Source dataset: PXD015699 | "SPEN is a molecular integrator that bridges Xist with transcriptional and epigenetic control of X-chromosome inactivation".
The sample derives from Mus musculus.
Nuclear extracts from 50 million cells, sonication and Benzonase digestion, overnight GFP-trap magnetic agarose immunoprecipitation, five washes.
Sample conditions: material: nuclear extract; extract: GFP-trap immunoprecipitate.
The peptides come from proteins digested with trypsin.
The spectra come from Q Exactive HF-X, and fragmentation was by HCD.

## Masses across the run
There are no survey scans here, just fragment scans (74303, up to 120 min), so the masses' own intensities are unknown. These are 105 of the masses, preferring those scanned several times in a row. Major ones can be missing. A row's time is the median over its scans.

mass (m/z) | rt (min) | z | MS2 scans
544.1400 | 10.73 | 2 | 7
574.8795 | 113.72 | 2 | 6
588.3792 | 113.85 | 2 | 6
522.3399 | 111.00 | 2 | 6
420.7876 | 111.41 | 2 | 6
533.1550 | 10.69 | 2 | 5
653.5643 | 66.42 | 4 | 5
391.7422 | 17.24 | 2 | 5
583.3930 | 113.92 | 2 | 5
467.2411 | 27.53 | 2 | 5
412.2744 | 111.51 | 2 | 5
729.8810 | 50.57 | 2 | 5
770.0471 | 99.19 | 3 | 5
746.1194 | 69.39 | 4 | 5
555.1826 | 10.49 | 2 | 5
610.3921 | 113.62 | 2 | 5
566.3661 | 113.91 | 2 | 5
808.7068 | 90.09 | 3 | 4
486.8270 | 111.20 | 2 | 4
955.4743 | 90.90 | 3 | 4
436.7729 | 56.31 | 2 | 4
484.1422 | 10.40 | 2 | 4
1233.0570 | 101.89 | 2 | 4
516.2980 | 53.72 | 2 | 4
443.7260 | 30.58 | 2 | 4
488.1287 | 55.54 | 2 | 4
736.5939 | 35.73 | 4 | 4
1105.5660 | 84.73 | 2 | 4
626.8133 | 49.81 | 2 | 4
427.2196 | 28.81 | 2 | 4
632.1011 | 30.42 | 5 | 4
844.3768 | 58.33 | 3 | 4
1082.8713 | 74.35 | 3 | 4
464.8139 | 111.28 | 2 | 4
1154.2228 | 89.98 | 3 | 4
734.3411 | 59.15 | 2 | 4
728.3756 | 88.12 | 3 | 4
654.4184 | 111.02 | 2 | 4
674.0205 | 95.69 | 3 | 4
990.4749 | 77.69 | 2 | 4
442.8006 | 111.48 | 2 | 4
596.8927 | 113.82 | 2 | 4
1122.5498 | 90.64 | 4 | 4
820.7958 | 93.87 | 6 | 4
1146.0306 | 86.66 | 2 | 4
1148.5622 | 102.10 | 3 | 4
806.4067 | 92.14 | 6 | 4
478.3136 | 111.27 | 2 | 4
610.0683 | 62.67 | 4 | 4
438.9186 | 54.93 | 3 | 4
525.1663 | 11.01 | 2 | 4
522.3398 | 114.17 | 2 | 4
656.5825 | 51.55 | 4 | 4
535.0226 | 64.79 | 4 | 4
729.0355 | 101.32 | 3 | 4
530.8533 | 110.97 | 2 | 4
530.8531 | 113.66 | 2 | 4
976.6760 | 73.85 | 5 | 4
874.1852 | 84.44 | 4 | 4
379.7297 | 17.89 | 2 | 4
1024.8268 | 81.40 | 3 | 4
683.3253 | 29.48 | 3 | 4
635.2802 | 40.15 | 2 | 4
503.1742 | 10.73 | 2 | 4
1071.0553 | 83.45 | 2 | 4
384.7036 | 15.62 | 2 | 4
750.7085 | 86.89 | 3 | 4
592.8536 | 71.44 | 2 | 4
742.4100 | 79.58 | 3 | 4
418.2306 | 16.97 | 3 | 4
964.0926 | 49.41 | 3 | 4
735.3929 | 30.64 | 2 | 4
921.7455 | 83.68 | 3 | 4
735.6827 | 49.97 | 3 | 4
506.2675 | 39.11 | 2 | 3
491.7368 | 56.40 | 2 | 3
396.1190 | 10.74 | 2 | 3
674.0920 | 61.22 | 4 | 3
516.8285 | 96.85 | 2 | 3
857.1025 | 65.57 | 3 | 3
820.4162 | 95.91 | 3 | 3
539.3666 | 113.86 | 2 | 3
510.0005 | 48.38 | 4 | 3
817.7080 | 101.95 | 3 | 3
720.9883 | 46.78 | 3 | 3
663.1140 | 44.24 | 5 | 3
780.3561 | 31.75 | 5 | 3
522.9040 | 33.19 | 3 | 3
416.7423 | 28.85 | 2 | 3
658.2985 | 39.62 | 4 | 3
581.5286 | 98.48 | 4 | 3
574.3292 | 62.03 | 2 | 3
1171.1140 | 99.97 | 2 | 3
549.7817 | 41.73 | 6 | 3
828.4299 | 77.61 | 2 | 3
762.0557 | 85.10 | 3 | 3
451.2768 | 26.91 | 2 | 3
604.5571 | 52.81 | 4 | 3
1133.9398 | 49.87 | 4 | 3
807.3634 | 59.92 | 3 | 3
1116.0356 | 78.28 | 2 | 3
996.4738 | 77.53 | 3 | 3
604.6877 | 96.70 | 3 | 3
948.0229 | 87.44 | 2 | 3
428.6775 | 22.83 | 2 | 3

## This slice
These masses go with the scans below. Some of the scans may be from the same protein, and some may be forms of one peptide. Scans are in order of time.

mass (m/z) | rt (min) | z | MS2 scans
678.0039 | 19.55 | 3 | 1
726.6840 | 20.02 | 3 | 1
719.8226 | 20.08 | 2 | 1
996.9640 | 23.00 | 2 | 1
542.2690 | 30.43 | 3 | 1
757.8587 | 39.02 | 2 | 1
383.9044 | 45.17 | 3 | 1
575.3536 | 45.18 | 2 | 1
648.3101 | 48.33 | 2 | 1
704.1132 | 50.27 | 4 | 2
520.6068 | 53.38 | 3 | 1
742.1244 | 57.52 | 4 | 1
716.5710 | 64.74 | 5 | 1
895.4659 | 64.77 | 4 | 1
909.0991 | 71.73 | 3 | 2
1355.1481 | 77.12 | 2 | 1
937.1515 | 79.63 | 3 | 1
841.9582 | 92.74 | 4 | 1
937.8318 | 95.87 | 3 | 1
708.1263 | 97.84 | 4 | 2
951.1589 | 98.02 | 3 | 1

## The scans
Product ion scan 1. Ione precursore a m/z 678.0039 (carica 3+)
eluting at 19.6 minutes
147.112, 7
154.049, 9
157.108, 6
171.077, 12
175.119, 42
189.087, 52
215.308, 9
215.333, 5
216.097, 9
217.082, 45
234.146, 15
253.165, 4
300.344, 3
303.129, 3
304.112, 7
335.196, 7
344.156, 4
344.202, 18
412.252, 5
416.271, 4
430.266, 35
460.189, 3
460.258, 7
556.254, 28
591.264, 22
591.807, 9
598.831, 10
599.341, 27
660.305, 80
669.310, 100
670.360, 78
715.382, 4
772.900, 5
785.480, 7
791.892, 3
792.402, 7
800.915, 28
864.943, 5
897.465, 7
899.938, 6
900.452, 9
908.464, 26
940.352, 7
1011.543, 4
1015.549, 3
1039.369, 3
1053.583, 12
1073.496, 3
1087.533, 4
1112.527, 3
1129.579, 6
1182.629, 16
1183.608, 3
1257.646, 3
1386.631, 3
Fragment matches:
  147.112 y1
  234.146 y2
  430.266 y4
  785.480 y7
  1015.549 y9
  1129.579 y10
  715.382 y13++
  800.915 y15++
  864.943 y16++
  908.464 y17++
  217.082 b2
  304.112 b3
  899.938 b17++
  412.252 y4-H2O
  792.402 y15-NH3++
  189.087 a2
  344.156 internal GNAT
Top hit: SESQGNATKNDDLNKPVSK
Confidence: very strong

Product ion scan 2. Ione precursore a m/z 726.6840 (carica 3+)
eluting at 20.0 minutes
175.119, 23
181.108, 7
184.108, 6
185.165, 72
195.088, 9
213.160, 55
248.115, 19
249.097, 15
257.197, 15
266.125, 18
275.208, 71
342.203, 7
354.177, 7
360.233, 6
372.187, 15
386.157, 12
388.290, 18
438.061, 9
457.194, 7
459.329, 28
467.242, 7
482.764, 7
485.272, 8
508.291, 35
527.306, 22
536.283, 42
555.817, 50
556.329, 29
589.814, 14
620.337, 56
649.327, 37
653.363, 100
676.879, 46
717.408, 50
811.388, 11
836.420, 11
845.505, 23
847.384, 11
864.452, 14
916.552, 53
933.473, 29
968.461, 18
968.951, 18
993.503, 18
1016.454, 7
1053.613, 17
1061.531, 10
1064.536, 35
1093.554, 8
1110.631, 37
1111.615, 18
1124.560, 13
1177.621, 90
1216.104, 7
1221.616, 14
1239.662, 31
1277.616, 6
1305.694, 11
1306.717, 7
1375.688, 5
Fragment matches:
  360.233 y3
  649.327 y6
  933.473 y9
  467.242 y9++
  1061.531 y10
  847.384 y16++
  968.461 y18++
  372.187 b3
  485.272 b4
  1016.454 b9
  354.177 b3-H2O
Top hit: NKEINSDQSTQGNISSDRGK
Confidence: strong
Further peaks fit a co-eluting peptide: VLEGHAEKEALKK/2 at m/z 726.41, with b2 213.160, y2 275.208, b3 342.203, y3 388.290, y4 459.329, b5 536.283, y7 845.505, b8 864.452, b9 993.503, b10 1064.536, y10 1110.631, b11 1177.621, y11 1239.662

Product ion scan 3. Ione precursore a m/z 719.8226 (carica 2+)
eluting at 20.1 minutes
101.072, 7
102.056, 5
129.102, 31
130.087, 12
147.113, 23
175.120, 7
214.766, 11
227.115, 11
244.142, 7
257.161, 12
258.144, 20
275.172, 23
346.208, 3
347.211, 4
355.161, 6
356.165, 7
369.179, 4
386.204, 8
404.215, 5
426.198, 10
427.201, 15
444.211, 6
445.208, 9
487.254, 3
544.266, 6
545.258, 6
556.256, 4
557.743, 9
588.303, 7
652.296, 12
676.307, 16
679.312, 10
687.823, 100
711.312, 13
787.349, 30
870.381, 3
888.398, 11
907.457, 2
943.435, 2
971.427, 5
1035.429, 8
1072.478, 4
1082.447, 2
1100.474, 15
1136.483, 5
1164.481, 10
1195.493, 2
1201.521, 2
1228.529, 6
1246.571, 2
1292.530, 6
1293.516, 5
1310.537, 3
Fragment matches:
  147.113 y1
  275.172 y2
  404.215 y3
  652.296 y5
  1195.493 y9
  676.307 y10++
  244.142 b2
  544.266 b4
  787.349 b6
  888.398 b7
  1035.429 b8
  1164.481 b9
  1292.530 b10
  129.102 y1-H2O
  130.087 y1-NH3
  257.161 y2-H2O
  258.144 y2-NH3
  386.204 y3-H2O
  487.254 y4-CH4SO
  588.303 y5-CH4SO
  227.115 b2-NH3
  870.381 b7-H2O
  1100.474 b9-CH4SO
  1228.529 b10-CH4SO
  1136.483 a9
  687.823 parent-CH4SO++
  711.312 parent-NH3++
  101.072 Q immonium
  102.056 E immonium
Top hit: SRWNQDTM(ox)EQK
Confidence: very strong

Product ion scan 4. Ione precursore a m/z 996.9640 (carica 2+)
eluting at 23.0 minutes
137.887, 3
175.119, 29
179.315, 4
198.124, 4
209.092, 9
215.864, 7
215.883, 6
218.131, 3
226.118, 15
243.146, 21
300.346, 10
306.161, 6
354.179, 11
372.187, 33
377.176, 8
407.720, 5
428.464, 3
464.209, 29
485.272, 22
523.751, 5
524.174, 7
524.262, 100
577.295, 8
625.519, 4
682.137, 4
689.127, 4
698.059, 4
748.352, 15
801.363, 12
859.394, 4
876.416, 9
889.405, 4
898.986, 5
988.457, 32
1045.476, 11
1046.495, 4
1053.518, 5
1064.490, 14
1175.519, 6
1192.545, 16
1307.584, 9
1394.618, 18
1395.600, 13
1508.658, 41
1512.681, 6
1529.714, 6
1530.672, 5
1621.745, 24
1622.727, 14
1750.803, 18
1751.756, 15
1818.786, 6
Against scan 2, the neutral mass is about 185.12 Da lighter. Recurring here: scan 2's b3 and b4. Moved by the same mass: that scan's y3 to 175.119 (y1 here), y6 to 464.209 (y4 here), y9 to 748.352 (y7 here), y10 to 876.416 (y8 here).
Fragment matches:
  175.119 y1
  377.176 y3
  464.209 y4
  577.295 y5
  748.352 y7
  876.416 y8
  1064.490 y10
  1192.545 y11
  1307.584 y12
  1394.618 y13
  1508.658 y14
  1621.745 y15
  1750.803 y16
  243.146 b2
  372.187 b3
  485.272 b4
  801.363 b7
  1529.714 b14
  1818.786 b17
  859.394 y8-NH3
  1046.495 y10-H2O
  523.751 y10-H2O++
  1175.519 y11-NH3
  226.118 b2-NH3
  354.179 b3-H2O
  1512.681 b14-NH3
  988.457 parent-NH3++
Top hit: NKEINSDQSTQGNISSDR
Confidence: very strong

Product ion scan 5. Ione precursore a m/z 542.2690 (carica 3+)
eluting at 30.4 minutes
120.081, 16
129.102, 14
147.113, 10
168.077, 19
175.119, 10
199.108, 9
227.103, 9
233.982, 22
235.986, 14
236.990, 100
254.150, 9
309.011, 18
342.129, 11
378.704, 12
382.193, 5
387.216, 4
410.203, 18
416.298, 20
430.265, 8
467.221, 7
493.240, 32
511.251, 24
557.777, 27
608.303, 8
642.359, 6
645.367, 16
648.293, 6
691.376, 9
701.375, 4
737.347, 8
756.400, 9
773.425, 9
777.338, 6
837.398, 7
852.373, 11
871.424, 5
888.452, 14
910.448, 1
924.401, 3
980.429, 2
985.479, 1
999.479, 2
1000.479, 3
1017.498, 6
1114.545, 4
Fragment matches:
  147.113 y1
  416.298 y3
  645.367 y5
  773.425 y6
  387.216 y6++
  888.452 y7
  1017.498 y8
  1114.545 y9
  557.777 y9++
  410.203 b4
  511.251 b5
  608.303 b6
  737.347 b7
  852.373 b8
  980.429 b9
  129.102 y1-H2O
  756.400 y6-NH3
  378.704 y6-NH3++
  871.424 y7-NH3
  999.479 y8-H2O
  168.077 b2-H2O
  493.240 b5-H2O
  199.108 internal TP
  227.103 internal PE
  342.129 internal PED
  1000.479 y8-H2O iso1
Top hit: QGIE(-h2o)TPEDQNDLRK
Confidence: weak
Also possible: QGIET(-h2o)PEDQNDLRK (very weak)
Same sequence; the site is what is uncertain.

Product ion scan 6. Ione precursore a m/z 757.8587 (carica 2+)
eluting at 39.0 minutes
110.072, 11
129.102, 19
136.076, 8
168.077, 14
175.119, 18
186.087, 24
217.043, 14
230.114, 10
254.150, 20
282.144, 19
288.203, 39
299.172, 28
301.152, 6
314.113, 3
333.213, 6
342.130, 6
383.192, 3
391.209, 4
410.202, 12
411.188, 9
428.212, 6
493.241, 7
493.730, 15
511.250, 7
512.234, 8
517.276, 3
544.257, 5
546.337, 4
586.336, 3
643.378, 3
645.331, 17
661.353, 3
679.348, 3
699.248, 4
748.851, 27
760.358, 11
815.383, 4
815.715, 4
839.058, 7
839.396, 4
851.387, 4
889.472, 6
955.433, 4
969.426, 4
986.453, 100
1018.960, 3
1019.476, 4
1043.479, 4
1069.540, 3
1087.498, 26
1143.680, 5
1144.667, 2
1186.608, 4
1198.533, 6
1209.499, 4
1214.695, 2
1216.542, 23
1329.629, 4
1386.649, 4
Fragment matches:
  175.119 y1
  288.203 y2
  517.276 y4
  645.331 y5
  760.358 y6
  986.453 y8
  493.730 y8++
  1087.498 y9
  544.257 y9++
  1216.542 y10
  1329.629 y11
  1386.649 y12
  186.087 b2
  299.172 b3
  428.212 b4
  969.426 y8-NH3
  1198.533 y10-H2O
  168.077 b2-H2O
  282.144 b3-NH3
  410.202 b4-H2O
  411.188 b4-NH3
  511.250 b5-H2O
  512.234 b5-NH3
  1209.499 b11-H2O
  748.851 parent-H2O++
  342.130 internal PED
Top hit: QGIETPEDQNDLR
Confidence: very strong

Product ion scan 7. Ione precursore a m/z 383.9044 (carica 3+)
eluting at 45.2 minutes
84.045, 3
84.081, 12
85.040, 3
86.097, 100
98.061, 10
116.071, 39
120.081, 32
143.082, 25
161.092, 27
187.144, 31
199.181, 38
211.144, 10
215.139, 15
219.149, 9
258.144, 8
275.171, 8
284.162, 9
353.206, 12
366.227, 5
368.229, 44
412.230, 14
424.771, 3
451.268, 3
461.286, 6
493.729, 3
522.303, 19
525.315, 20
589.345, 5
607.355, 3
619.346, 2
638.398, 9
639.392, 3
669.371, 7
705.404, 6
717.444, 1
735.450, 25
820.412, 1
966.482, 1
Fragment matches:
  275.171 y2
  412.230 y3
  525.315 y4
  638.398 y5
  735.450 y6
  368.229 y6++
  424.771 y7++
  258.144 y2-NH3
  284.162 b3-H2O
  161.092 a2
  187.144 internal TL-CO
  211.144 internal IP
  215.139 internal TL
  461.286 internal PILH
  589.345 internal PILHQ
  84.045 Q-NH3 immonium
  84.081 K-NH3 immonium
  86.097 L/I immonium
Top hit: STLIPILHQK
Confidence: very strong

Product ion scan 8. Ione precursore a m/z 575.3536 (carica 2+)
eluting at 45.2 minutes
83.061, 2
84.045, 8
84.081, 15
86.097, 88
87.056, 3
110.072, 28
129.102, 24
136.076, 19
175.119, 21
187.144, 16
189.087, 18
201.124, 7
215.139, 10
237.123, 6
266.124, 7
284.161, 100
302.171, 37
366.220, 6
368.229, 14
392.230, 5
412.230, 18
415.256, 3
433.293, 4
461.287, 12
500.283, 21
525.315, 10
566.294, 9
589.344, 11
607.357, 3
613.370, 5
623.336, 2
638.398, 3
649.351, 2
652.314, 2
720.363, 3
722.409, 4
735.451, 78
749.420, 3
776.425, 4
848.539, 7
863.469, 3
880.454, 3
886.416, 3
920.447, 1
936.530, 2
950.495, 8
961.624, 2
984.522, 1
Same neutral mass as scan 7, in a different charge state and at about the same time. Shared peaks include that scan's y3, y4, y5, y6 and y6++.
Fragment matches:
  412.230 y3
  525.315 y4
  638.398 y5
  735.451 y6
  368.229 y6++
  848.539 y7
  961.624 y8
  189.087 b2
  302.171 b3
  415.256 b4
  129.102 y1-H2O
  284.161 b3-H2O
  187.144 internal TL-CO
  215.139 internal TL
  266.124 internal HQ
  461.287 internal PILH
  589.344 internal PILHQ
  84.045 Q-NH3 immonium
  84.081 K-NH3 immonium
  86.097 L/I immonium
  110.072 H immonium
Top hit: STLIPILHQK
Confidence: very strong

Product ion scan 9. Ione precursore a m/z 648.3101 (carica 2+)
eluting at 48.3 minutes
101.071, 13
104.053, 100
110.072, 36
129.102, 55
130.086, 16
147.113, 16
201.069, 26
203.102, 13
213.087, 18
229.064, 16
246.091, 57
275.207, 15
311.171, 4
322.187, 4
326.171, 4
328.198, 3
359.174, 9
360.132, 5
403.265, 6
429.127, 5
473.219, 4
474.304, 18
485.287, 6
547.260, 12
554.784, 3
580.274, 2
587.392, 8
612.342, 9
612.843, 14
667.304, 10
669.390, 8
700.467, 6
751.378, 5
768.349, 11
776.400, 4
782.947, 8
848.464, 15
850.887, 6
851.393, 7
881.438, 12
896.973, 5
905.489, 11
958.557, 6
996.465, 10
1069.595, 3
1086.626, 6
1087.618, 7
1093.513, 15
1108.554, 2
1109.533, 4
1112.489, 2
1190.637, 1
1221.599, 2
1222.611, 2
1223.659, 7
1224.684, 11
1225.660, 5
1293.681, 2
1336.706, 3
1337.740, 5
Fragment matches:
  322.187 y2
  580.274 y4
  667.304 y5
  768.349 y6
  881.438 y7
  996.465 y8
  1093.513 y9
  547.260 y9++
  203.102 b2
Top hit: TTPDLTSEEFR
Confidence: strong
Further peaks fit a co-eluting peptide: MNMNILHQEELIAQKK/3 at m/z 647.34, with y1 147.113, b2 246.091, y2 275.207, y3 403.265, y4 474.304, y6 700.467, y8 958.557

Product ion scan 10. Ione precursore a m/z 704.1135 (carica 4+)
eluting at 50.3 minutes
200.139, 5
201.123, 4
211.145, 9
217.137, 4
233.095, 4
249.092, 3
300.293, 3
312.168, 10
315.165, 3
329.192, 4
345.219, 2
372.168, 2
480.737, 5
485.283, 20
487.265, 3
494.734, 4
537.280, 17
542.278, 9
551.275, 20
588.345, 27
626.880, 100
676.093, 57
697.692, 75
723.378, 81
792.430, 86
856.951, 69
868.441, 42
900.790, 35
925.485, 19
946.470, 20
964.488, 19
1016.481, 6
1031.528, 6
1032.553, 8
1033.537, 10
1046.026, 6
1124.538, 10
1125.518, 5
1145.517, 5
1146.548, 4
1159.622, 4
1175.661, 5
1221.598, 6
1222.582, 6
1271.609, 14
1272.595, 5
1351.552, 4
Fragment matches:
  329.192 y3
  626.880 y11++
  792.430 y14++
  856.951 y15++
  925.485 y16++
  1046.026 y19++
  697.692 y19+++
  868.441 y24+++
  900.790 y25+++
  211.145 b2
  723.378 b7
  964.488 b10
  551.275 b11++
  312.168 y3-NH3
  946.470 b10-H2O
  201.123 internal VT
Top hit: IPPRGSDGPSHESEDFPRPLVTLPGR
Confidence: strong

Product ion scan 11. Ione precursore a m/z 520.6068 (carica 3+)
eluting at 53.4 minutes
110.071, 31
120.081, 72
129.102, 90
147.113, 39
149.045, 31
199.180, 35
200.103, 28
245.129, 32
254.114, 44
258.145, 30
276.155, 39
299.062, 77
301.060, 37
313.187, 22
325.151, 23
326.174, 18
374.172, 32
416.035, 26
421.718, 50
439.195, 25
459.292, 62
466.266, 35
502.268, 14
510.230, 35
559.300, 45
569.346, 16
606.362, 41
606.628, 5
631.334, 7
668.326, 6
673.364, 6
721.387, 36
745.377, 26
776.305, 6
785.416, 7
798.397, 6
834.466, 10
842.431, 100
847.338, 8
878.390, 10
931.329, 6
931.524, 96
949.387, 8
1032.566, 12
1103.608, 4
Fragment matches:
  147.113 y1
  459.292 y4
  606.362 y5
  721.387 y6
  834.466 y7
  931.524 y8
  466.266 y8++
  1032.566 y9
  1103.608 y10
  673.364 y13++
  129.102 y1-H2O
  254.114 b3-H2O
  325.151 b4-H2O
  439.195 b5-H2O
  510.230 b6-H2O
  313.187 internal PSK
  326.174 internal PLD
  120.081 F immonium
Top hit: (ac)-ATGANATPLDFPSKK
Confidence: very strong

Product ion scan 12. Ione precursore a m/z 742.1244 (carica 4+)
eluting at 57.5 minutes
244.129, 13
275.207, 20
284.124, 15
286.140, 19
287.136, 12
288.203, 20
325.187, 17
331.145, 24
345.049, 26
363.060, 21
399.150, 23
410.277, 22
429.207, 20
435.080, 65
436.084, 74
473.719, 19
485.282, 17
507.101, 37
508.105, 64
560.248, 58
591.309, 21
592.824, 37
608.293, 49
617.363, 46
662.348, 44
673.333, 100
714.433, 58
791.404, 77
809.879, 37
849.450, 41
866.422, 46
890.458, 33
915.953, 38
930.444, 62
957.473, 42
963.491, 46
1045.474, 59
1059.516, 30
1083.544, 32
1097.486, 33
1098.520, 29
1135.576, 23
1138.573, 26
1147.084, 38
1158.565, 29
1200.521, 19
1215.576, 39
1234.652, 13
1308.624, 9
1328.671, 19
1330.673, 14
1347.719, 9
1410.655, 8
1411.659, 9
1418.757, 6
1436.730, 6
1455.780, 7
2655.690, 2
Fragment matches:
  275.207 y2
  617.363 y5
  849.450 y7
  963.491 y8
  1135.576 y10
  1234.652 y11
  1347.719 y12
  1418.757 y13
  1147.084 y21++
  244.129 b2
  429.207 b4
  560.248 b5
  673.333 b6
  1200.521 b11
  1410.655 b13
  809.879 b15++
  866.422 b16++
  915.953 b17++
  1138.573 y21-NH3++
  284.124 b3-NH3
  957.473 b18-H2O++
  287.136 internal TAN
  399.150 internal PGED
  1411.659 b13 iso1
Top hit: KDGQMLPGEDEPLHALVTANTMENVKK
Confidence: very strong

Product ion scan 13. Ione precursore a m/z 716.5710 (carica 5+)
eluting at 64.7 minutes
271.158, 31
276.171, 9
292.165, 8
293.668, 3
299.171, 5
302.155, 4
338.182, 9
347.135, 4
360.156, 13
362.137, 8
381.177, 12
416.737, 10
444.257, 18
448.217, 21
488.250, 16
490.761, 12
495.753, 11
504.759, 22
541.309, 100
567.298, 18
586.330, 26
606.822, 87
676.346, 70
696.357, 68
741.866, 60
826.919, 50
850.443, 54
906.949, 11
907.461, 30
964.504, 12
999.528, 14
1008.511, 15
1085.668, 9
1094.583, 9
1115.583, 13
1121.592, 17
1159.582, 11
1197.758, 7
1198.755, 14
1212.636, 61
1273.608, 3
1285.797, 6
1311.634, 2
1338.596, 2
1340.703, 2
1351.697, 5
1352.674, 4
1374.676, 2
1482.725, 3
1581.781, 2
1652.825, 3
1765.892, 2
Fragment matches:
  444.257 y4
  541.309 y5
  271.158 y5++
  416.737 y7++
  1115.583 y10
  1212.636 y11
  606.822 y11++
  850.443 y15++
  567.298 y15+++
  907.461 y16++
  999.528 y18++
  448.217 b7++
  1008.511 b8
  504.759 b8++
  1121.592 b9
  676.346 b11++
  1482.725 b12
  741.866 b12++
  1581.781 b13
  1652.825 b14
  826.919 b14++
  495.753 b8-H2O++
  276.171 internal FK
  292.165 internal YK
  299.171 internal ALN
  302.155 internal MVA
  360.156 internal EMV
  362.137 internal TEM
  381.177 internal PPAD
  488.250 internal PDFK
Top hit: LEEERHTLITEMVALNPDFKPPADYKPPATR
Confidence: very strong

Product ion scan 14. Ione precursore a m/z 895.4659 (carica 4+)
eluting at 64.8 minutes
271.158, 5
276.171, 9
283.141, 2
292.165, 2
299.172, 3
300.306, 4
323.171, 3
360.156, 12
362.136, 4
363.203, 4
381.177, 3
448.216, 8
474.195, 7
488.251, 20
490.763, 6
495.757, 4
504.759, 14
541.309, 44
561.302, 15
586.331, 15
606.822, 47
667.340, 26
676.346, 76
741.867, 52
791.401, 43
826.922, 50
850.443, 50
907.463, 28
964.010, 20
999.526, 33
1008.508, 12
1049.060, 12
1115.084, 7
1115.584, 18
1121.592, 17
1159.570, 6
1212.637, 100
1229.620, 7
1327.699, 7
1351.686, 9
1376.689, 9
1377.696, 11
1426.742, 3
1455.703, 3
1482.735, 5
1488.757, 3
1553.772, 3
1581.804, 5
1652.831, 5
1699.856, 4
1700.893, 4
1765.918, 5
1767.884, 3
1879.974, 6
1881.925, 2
Same neutral mass as scan 13, at another charge and at about the same time. Recurring here: scan 13's y5, y5++, y10, y11, y11++, y15++, y16++ and y18++.
Fragment matches:
  541.309 y5
  271.158 y5++
  1115.584 y10
  1212.637 y11
  606.822 y11++
  850.443 y15++
  907.463 y16++
  964.010 y17++
  999.526 y18++
  1049.060 y19++
  1229.620 y22++
  448.216 b7++
  1008.508 b8
  504.759 b8++
  1121.592 b9
  561.302 b9++
  1351.686 b11
  676.346 b11++
  1482.735 b12
  741.867 b12++
  1581.804 b13
  791.401 b13++
  1652.831 b14
  826.922 b14++
  1765.918 b15
  1879.974 b16
  495.757 b8-H2O++
  667.340 b11-H2O++
  276.171 internal FK
  292.165 internal YK
  299.172 internal ALN
  360.156 internal EMV
  362.136 internal TEM
  381.177 internal PPAD
  474.195 internal NPDF
  488.251 internal PDFK
Top hit: LEEERHTLITEMVALNPDFKPPADYKPPATR
Confidence: strong

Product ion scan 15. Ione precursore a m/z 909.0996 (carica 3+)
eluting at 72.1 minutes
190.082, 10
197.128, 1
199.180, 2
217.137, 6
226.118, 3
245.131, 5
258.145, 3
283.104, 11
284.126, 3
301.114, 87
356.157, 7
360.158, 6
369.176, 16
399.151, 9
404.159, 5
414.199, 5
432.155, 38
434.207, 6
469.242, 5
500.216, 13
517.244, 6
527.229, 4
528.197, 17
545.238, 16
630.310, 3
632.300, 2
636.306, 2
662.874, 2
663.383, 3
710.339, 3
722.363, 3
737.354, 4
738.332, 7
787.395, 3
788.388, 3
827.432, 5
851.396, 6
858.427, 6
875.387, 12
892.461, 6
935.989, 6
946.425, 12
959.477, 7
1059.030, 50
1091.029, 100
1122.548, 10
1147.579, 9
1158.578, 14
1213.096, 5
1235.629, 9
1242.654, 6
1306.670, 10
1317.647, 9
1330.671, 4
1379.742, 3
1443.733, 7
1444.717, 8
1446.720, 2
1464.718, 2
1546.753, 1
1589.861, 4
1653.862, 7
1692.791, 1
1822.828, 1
Fragment matches:
  636.306 y5
  737.354 y6
  369.176 y6++
  851.396 y7
  1122.548 y10
  1235.629 y11
  1306.670 y12
  1443.733 y13
  722.363 y13++
  1653.862 y15
  827.432 y15++
  1091.029 y20++
  1147.579 y21++
  1213.096 y22++
  301.114 b3
  432.155 b4
  545.238 b5
  787.395 y7-CH4SO
  858.427 y8-CH4SO
  959.477 y9-CH4SO
  1589.861 y15-CH4SO
  1059.030 y20-CH4SO++
  283.104 b3-H2O
  527.229 b5-H2O
  404.159 a4
  517.244 a5
  217.137 internal ML-CO
  245.131 internal ML
  284.126 internal PGE
  399.151 internal PGED
  528.197 internal PGEDE
Top hit: DGQMLPGEDEPLHALVTANTM(ox)ENVK
Confidence: strong

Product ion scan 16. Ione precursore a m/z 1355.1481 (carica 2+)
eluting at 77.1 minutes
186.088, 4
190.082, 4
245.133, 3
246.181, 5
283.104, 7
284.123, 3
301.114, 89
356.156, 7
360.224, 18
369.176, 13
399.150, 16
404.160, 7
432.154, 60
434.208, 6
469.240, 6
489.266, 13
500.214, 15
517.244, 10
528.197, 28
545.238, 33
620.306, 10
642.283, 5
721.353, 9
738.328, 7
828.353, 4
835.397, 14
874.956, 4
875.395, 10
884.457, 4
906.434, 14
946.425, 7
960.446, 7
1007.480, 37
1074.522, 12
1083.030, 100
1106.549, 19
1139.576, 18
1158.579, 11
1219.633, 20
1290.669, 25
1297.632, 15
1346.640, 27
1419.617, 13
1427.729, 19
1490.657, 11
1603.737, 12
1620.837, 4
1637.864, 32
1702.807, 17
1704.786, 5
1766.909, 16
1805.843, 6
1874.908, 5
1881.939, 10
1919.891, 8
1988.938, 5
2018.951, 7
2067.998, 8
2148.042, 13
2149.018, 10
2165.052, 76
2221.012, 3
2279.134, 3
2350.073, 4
Relative to scan 15, the neutral mass is about 16.00 Da lighter. Shared peaks include that scan's b3, b4 and b5. Shifted by that mass: that scan's y5 to 620.306, y6 to 721.353, y7 to 835.397, y10 to 1106.549, y11 to 1219.633.
Fragment matches:
  246.181 y2
  360.224 y3
  489.266 y4
  620.306 y5
  721.353 y6
  835.397 y7
  906.434 y8
  1007.480 y9
  1106.549 y10
  1219.633 y11
  1290.669 y12
  1427.729 y13
  1637.864 y15
  1766.909 y16
  1881.939 y17
  2067.998 y19
  2165.052 y20
  1083.030 y20++
  1139.576 y21++
  1297.632 y24++
  301.114 b3
  432.154 b4
  545.238 b5
  828.353 b8
  1419.617 b13
  1490.657 b14
  1603.737 b15
  1702.807 b16
  1874.908 b18
  1988.938 b19
  2221.012 b21
  2350.073 b22
  1620.837 y15-NH3
  874.956 y16-H2O++
  2148.042 y20-NH3
  1074.522 y20-NH3++
  283.104 b3-H2O
  404.160 a4
  517.244 a5
  1346.640 parent-NH3++
  186.088 internal GQ
  245.133 internal ML
  284.123 internal PGE
  399.150 internal PGED
Top hit: DGQMLPGEDEPLHALVTANTMENVK
Confidence: very strong

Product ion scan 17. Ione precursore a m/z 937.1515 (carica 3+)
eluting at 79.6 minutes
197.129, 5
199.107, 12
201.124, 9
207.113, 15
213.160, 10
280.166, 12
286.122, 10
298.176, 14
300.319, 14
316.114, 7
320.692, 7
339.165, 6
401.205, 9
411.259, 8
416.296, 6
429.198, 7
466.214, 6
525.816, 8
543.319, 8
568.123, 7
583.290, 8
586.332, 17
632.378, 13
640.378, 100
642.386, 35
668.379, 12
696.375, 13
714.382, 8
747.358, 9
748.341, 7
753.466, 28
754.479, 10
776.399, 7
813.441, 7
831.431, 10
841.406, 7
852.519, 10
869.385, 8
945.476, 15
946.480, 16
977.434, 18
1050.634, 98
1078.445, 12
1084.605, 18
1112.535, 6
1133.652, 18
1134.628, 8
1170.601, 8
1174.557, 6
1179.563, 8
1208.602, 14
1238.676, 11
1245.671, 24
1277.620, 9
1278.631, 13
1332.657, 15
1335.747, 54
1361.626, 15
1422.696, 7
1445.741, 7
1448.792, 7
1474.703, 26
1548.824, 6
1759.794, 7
Fragment matches:
  543.319 y5
  640.378 y6
  320.692 y6++
  753.466 y7
  852.519 y8
  1050.634 y10
  525.816 y10++
  1238.676 y12
  1335.747 y13
  668.379 y13++
  1361.626 b11
  1474.703 b12
  1759.794 b15
  199.107 internal PT
  201.124 internal TV
  213.160 internal VI
  280.166 internal PTV-H2O
  286.122 internal PGM
  298.176 internal PTV
  411.259 internal TVIP
  583.290 internal PGMPTV
Top hit: WNQDTMEQKTVIPGMPTVIPPGLTR
Confidence: strong

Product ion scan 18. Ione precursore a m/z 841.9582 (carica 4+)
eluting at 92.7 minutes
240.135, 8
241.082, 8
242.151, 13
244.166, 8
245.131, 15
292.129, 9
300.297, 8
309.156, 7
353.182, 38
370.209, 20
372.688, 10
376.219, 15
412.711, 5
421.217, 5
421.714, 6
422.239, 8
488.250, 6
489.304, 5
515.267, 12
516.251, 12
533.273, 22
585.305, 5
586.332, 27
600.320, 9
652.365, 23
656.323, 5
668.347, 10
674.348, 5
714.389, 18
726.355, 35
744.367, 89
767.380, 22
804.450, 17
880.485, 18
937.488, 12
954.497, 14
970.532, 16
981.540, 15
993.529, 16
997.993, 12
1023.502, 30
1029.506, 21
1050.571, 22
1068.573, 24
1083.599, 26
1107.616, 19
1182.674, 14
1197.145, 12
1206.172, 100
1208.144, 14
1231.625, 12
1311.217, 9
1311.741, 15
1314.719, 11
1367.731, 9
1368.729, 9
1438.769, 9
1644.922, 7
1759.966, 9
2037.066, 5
Fragment matches:
  376.219 y3
  489.304 y4
  652.365 y5
  767.380 y6
  880.485 y7
  1314.719 y11
  1050.571 y19++
  1206.172 y22++
  804.450 y22+++
  1311.217 y24++
  242.151 b2
  370.209 b3
  533.273 b4
  744.367 b6
  954.497 b8
  1438.769 b26++
  1368.729 y12-NH3
  1197.145 y22-H2O++
  353.182 b3-NH3
  515.267 b4-H2O
  516.251 b4-NH3
  726.355 b6-H2O
  937.488 b8-NH3
  292.129 internal QY
  309.156 internal PNP
  422.239 internal PNPL
Top hit: QLQYPNPLPTLSGAELEKAHLALIDYLTQK
Confidence: strong

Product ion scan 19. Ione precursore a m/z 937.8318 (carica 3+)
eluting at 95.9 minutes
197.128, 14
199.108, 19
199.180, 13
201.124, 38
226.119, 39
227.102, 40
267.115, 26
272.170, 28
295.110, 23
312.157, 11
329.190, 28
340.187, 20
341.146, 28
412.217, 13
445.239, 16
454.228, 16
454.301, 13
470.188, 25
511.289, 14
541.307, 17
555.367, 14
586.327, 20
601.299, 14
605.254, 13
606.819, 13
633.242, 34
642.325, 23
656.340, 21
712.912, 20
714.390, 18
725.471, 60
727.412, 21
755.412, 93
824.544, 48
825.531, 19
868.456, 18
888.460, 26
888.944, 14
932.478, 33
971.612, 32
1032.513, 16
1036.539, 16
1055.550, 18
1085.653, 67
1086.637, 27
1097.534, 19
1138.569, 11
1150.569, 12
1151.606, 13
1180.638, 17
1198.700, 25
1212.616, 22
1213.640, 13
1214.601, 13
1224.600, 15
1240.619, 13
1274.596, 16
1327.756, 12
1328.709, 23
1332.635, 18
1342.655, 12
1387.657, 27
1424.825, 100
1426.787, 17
Fragment matches:
  272.170 y2
  329.190 y3
  555.367 y5
  725.471 y7
  824.544 y8
  971.612 y9
  1085.653 y10
  1327.756 y12
  1424.825 y13
  712.912 y13++
  412.217 b4
  511.289 b5
  642.325 b6
  755.412 b7
  1224.600 b11
  1387.657 b12
  727.412 a7
  340.187 internal PEI
  341.146 internal PQD
  454.228 internal IPQD
  470.188 internal PQDE
  601.299 internal PEINF
Top hit: VSD(-h2o)KVMIPQDEYPEINFVGLLIGPR
Confidence: weak
Also possible: VS(-h2o)DKVMIPQDEYPEINFVGLLIGPR (weak)
Same sequence; the site is what is uncertain.

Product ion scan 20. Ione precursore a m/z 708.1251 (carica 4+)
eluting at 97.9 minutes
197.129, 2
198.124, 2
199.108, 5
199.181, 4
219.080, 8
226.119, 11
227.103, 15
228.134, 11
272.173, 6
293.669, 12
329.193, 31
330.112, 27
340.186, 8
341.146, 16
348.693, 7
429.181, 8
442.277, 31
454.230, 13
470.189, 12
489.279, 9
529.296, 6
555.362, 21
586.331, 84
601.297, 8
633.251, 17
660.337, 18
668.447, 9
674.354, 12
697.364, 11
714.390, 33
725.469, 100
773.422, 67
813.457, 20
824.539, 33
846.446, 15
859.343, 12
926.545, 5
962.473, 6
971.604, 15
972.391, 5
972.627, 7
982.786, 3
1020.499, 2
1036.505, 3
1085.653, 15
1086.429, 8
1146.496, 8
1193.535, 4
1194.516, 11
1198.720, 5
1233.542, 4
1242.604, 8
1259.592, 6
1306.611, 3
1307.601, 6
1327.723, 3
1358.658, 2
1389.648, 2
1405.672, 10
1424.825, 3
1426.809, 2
Fragment matches:
  272.173 y2
  329.193 y3
  442.277 y4
  555.362 y5
  668.447 y6
  725.469 y7
  824.539 y8
  971.604 y9
  1085.653 y10
  1198.720 y11
  1424.825 y13
  529.296 b5
  660.337 b6
  773.422 b7
  1242.604 b11
  1405.672 b12
  198.124 internal PQ-CO
  199.108 internal PE-CO
  226.119 internal PQ
  227.103 internal PE
  228.134 internal IN
  340.186 internal PEI
  341.146 internal PQD
  454.230 internal IPQD
  470.189 internal PQDE
  601.297 internal PEINF
  633.251 internal PQDEY
Top hit: VSDKVMIPQDEYPEINFVGLLIGPR
Confidence: very strong

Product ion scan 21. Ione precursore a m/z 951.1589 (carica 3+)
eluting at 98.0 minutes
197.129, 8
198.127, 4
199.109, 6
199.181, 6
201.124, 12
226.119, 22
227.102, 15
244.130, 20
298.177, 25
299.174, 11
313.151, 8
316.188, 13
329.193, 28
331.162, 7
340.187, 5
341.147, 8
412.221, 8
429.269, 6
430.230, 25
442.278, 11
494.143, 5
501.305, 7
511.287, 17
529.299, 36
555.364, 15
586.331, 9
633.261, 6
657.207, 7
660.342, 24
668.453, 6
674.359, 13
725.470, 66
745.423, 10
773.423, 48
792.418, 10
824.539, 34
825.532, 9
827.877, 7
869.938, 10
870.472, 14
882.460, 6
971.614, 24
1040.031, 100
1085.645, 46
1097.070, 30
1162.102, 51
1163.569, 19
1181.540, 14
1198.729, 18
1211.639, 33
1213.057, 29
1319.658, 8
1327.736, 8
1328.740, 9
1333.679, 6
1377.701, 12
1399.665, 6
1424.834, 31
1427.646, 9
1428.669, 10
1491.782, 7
Against scan 20, the neutral mass is about 21.98 Da heavier. The peaks in common include that scan's y5, y6, y7, y8, y9, y10, y11 and y13. Moved by the same mass: scan 20's b12 to 1427.646.
Fragment matches:
  329.193 y3
  442.278 y4
  555.364 y5
  668.453 y6
  725.470 y7
  824.539 y8
  971.614 y9
  1085.645 y10
  1198.729 y11
  1424.834 y13
  1040.031 y18++
  1162.102 y20++
  1211.639 y21++
  430.230 b4
  529.299 b5
  660.342 b6
  773.423 b7
  870.472 b8
  1427.646 b12
  412.221 b4-H2O
  511.287 b5-H2O
  501.305 a5
  1399.665 a12
  199.109 internal PE-CO
  226.119 internal PQ
  227.102 internal PE
  244.130 internal DK
  313.151 internal SDK-H2O
  331.162 internal SDK
  340.187 internal PEI
Top hit: VSDKVMIPQDEYPEINFVGLLIGPR with a sodium ion in place of a proton (+21.982 Da) (unlocalised)
Confidence: strong

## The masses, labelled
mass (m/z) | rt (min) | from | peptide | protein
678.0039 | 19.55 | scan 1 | SESQGNATKNDDLNKPVSK | Pds5a
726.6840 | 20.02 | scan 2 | NKEINSDQSTQGNISSDRGK | Pds5a
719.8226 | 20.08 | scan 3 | SRWNQDTM(ox)EQK | Sf1
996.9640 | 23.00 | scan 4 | NKEINSDQSTQGNISSDR | Pds5a
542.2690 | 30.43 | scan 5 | QGIE(-h2o)TPEDQNDLRK (site uncertain) | Sf1
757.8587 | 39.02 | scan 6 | QGIETPEDQNDLR | Sf1
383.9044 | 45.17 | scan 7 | STLIPILHQK | Pds5a
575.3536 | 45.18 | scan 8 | STLIPILHQK | Pds5a
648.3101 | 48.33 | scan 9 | TTPDLTSEEFR | UPF0488 protein C8orf33 homolog (Q3U6N9)
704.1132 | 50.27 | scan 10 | IPPRGSDGPSHESEDFPRPLVTLPGR | Sf1
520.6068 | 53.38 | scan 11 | (ac)-ATGANATPLDFPSKK | Sf1
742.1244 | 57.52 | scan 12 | KDGQMLPGEDEPLHALVTANTMENVKK | Sf1
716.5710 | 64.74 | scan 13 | LEEERHTLITEMVALNPDFKPPADYKPPATR | Sf1
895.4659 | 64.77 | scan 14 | LEEERHTLITEMVALNPDFKPPADYKPPATR | Sf1
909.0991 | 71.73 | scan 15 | DGQMLPGEDEPLHALVTANTM(ox)ENVK | Sf1
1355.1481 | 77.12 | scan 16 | DGQMLPGEDEPLHALVTANTMENVK | Sf1
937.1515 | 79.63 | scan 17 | WNQDTMEQKTVIPGMPTVIPPGLTR | Sf1
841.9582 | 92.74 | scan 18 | QLQYPNPLPTLSGAELEKAHLALIDYLTQK | Vps39
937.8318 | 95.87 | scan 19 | VSD(-h2o)KVMIPQDEYPEINFVGLLIGPR (site uncertain) | Sf1
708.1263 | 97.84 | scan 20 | VSDKVMIPQDEYPEINFVGLLIGPR | Sf1
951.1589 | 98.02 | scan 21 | VSDKVMIPQDEYPEINFVGLLIGPR, carrying a sodium ion in place of a proton (+21.982 Da) at an undetermined site | Sf1

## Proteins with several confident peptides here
- Scans 1, 2, 4, 7 and 8: 4 peptides of Sister chromatid cohesion protein PDS5 homolog A (Pds5a, Q6A026). These scans cover residues 717-726, 1217-1236 and 1274-1292 of its 1332 residues.
- Scans 3, 5, 6, 10, 11, 12, 13, 14, 15, 16, 17, 19, 20 and 21: 10 peptides of Splicing factor 1 (Sf1, Q64213). These scans cover residues 2-16, 20-46, 105-160, 191-217, 228-241 and 612-637 of its 653 residues.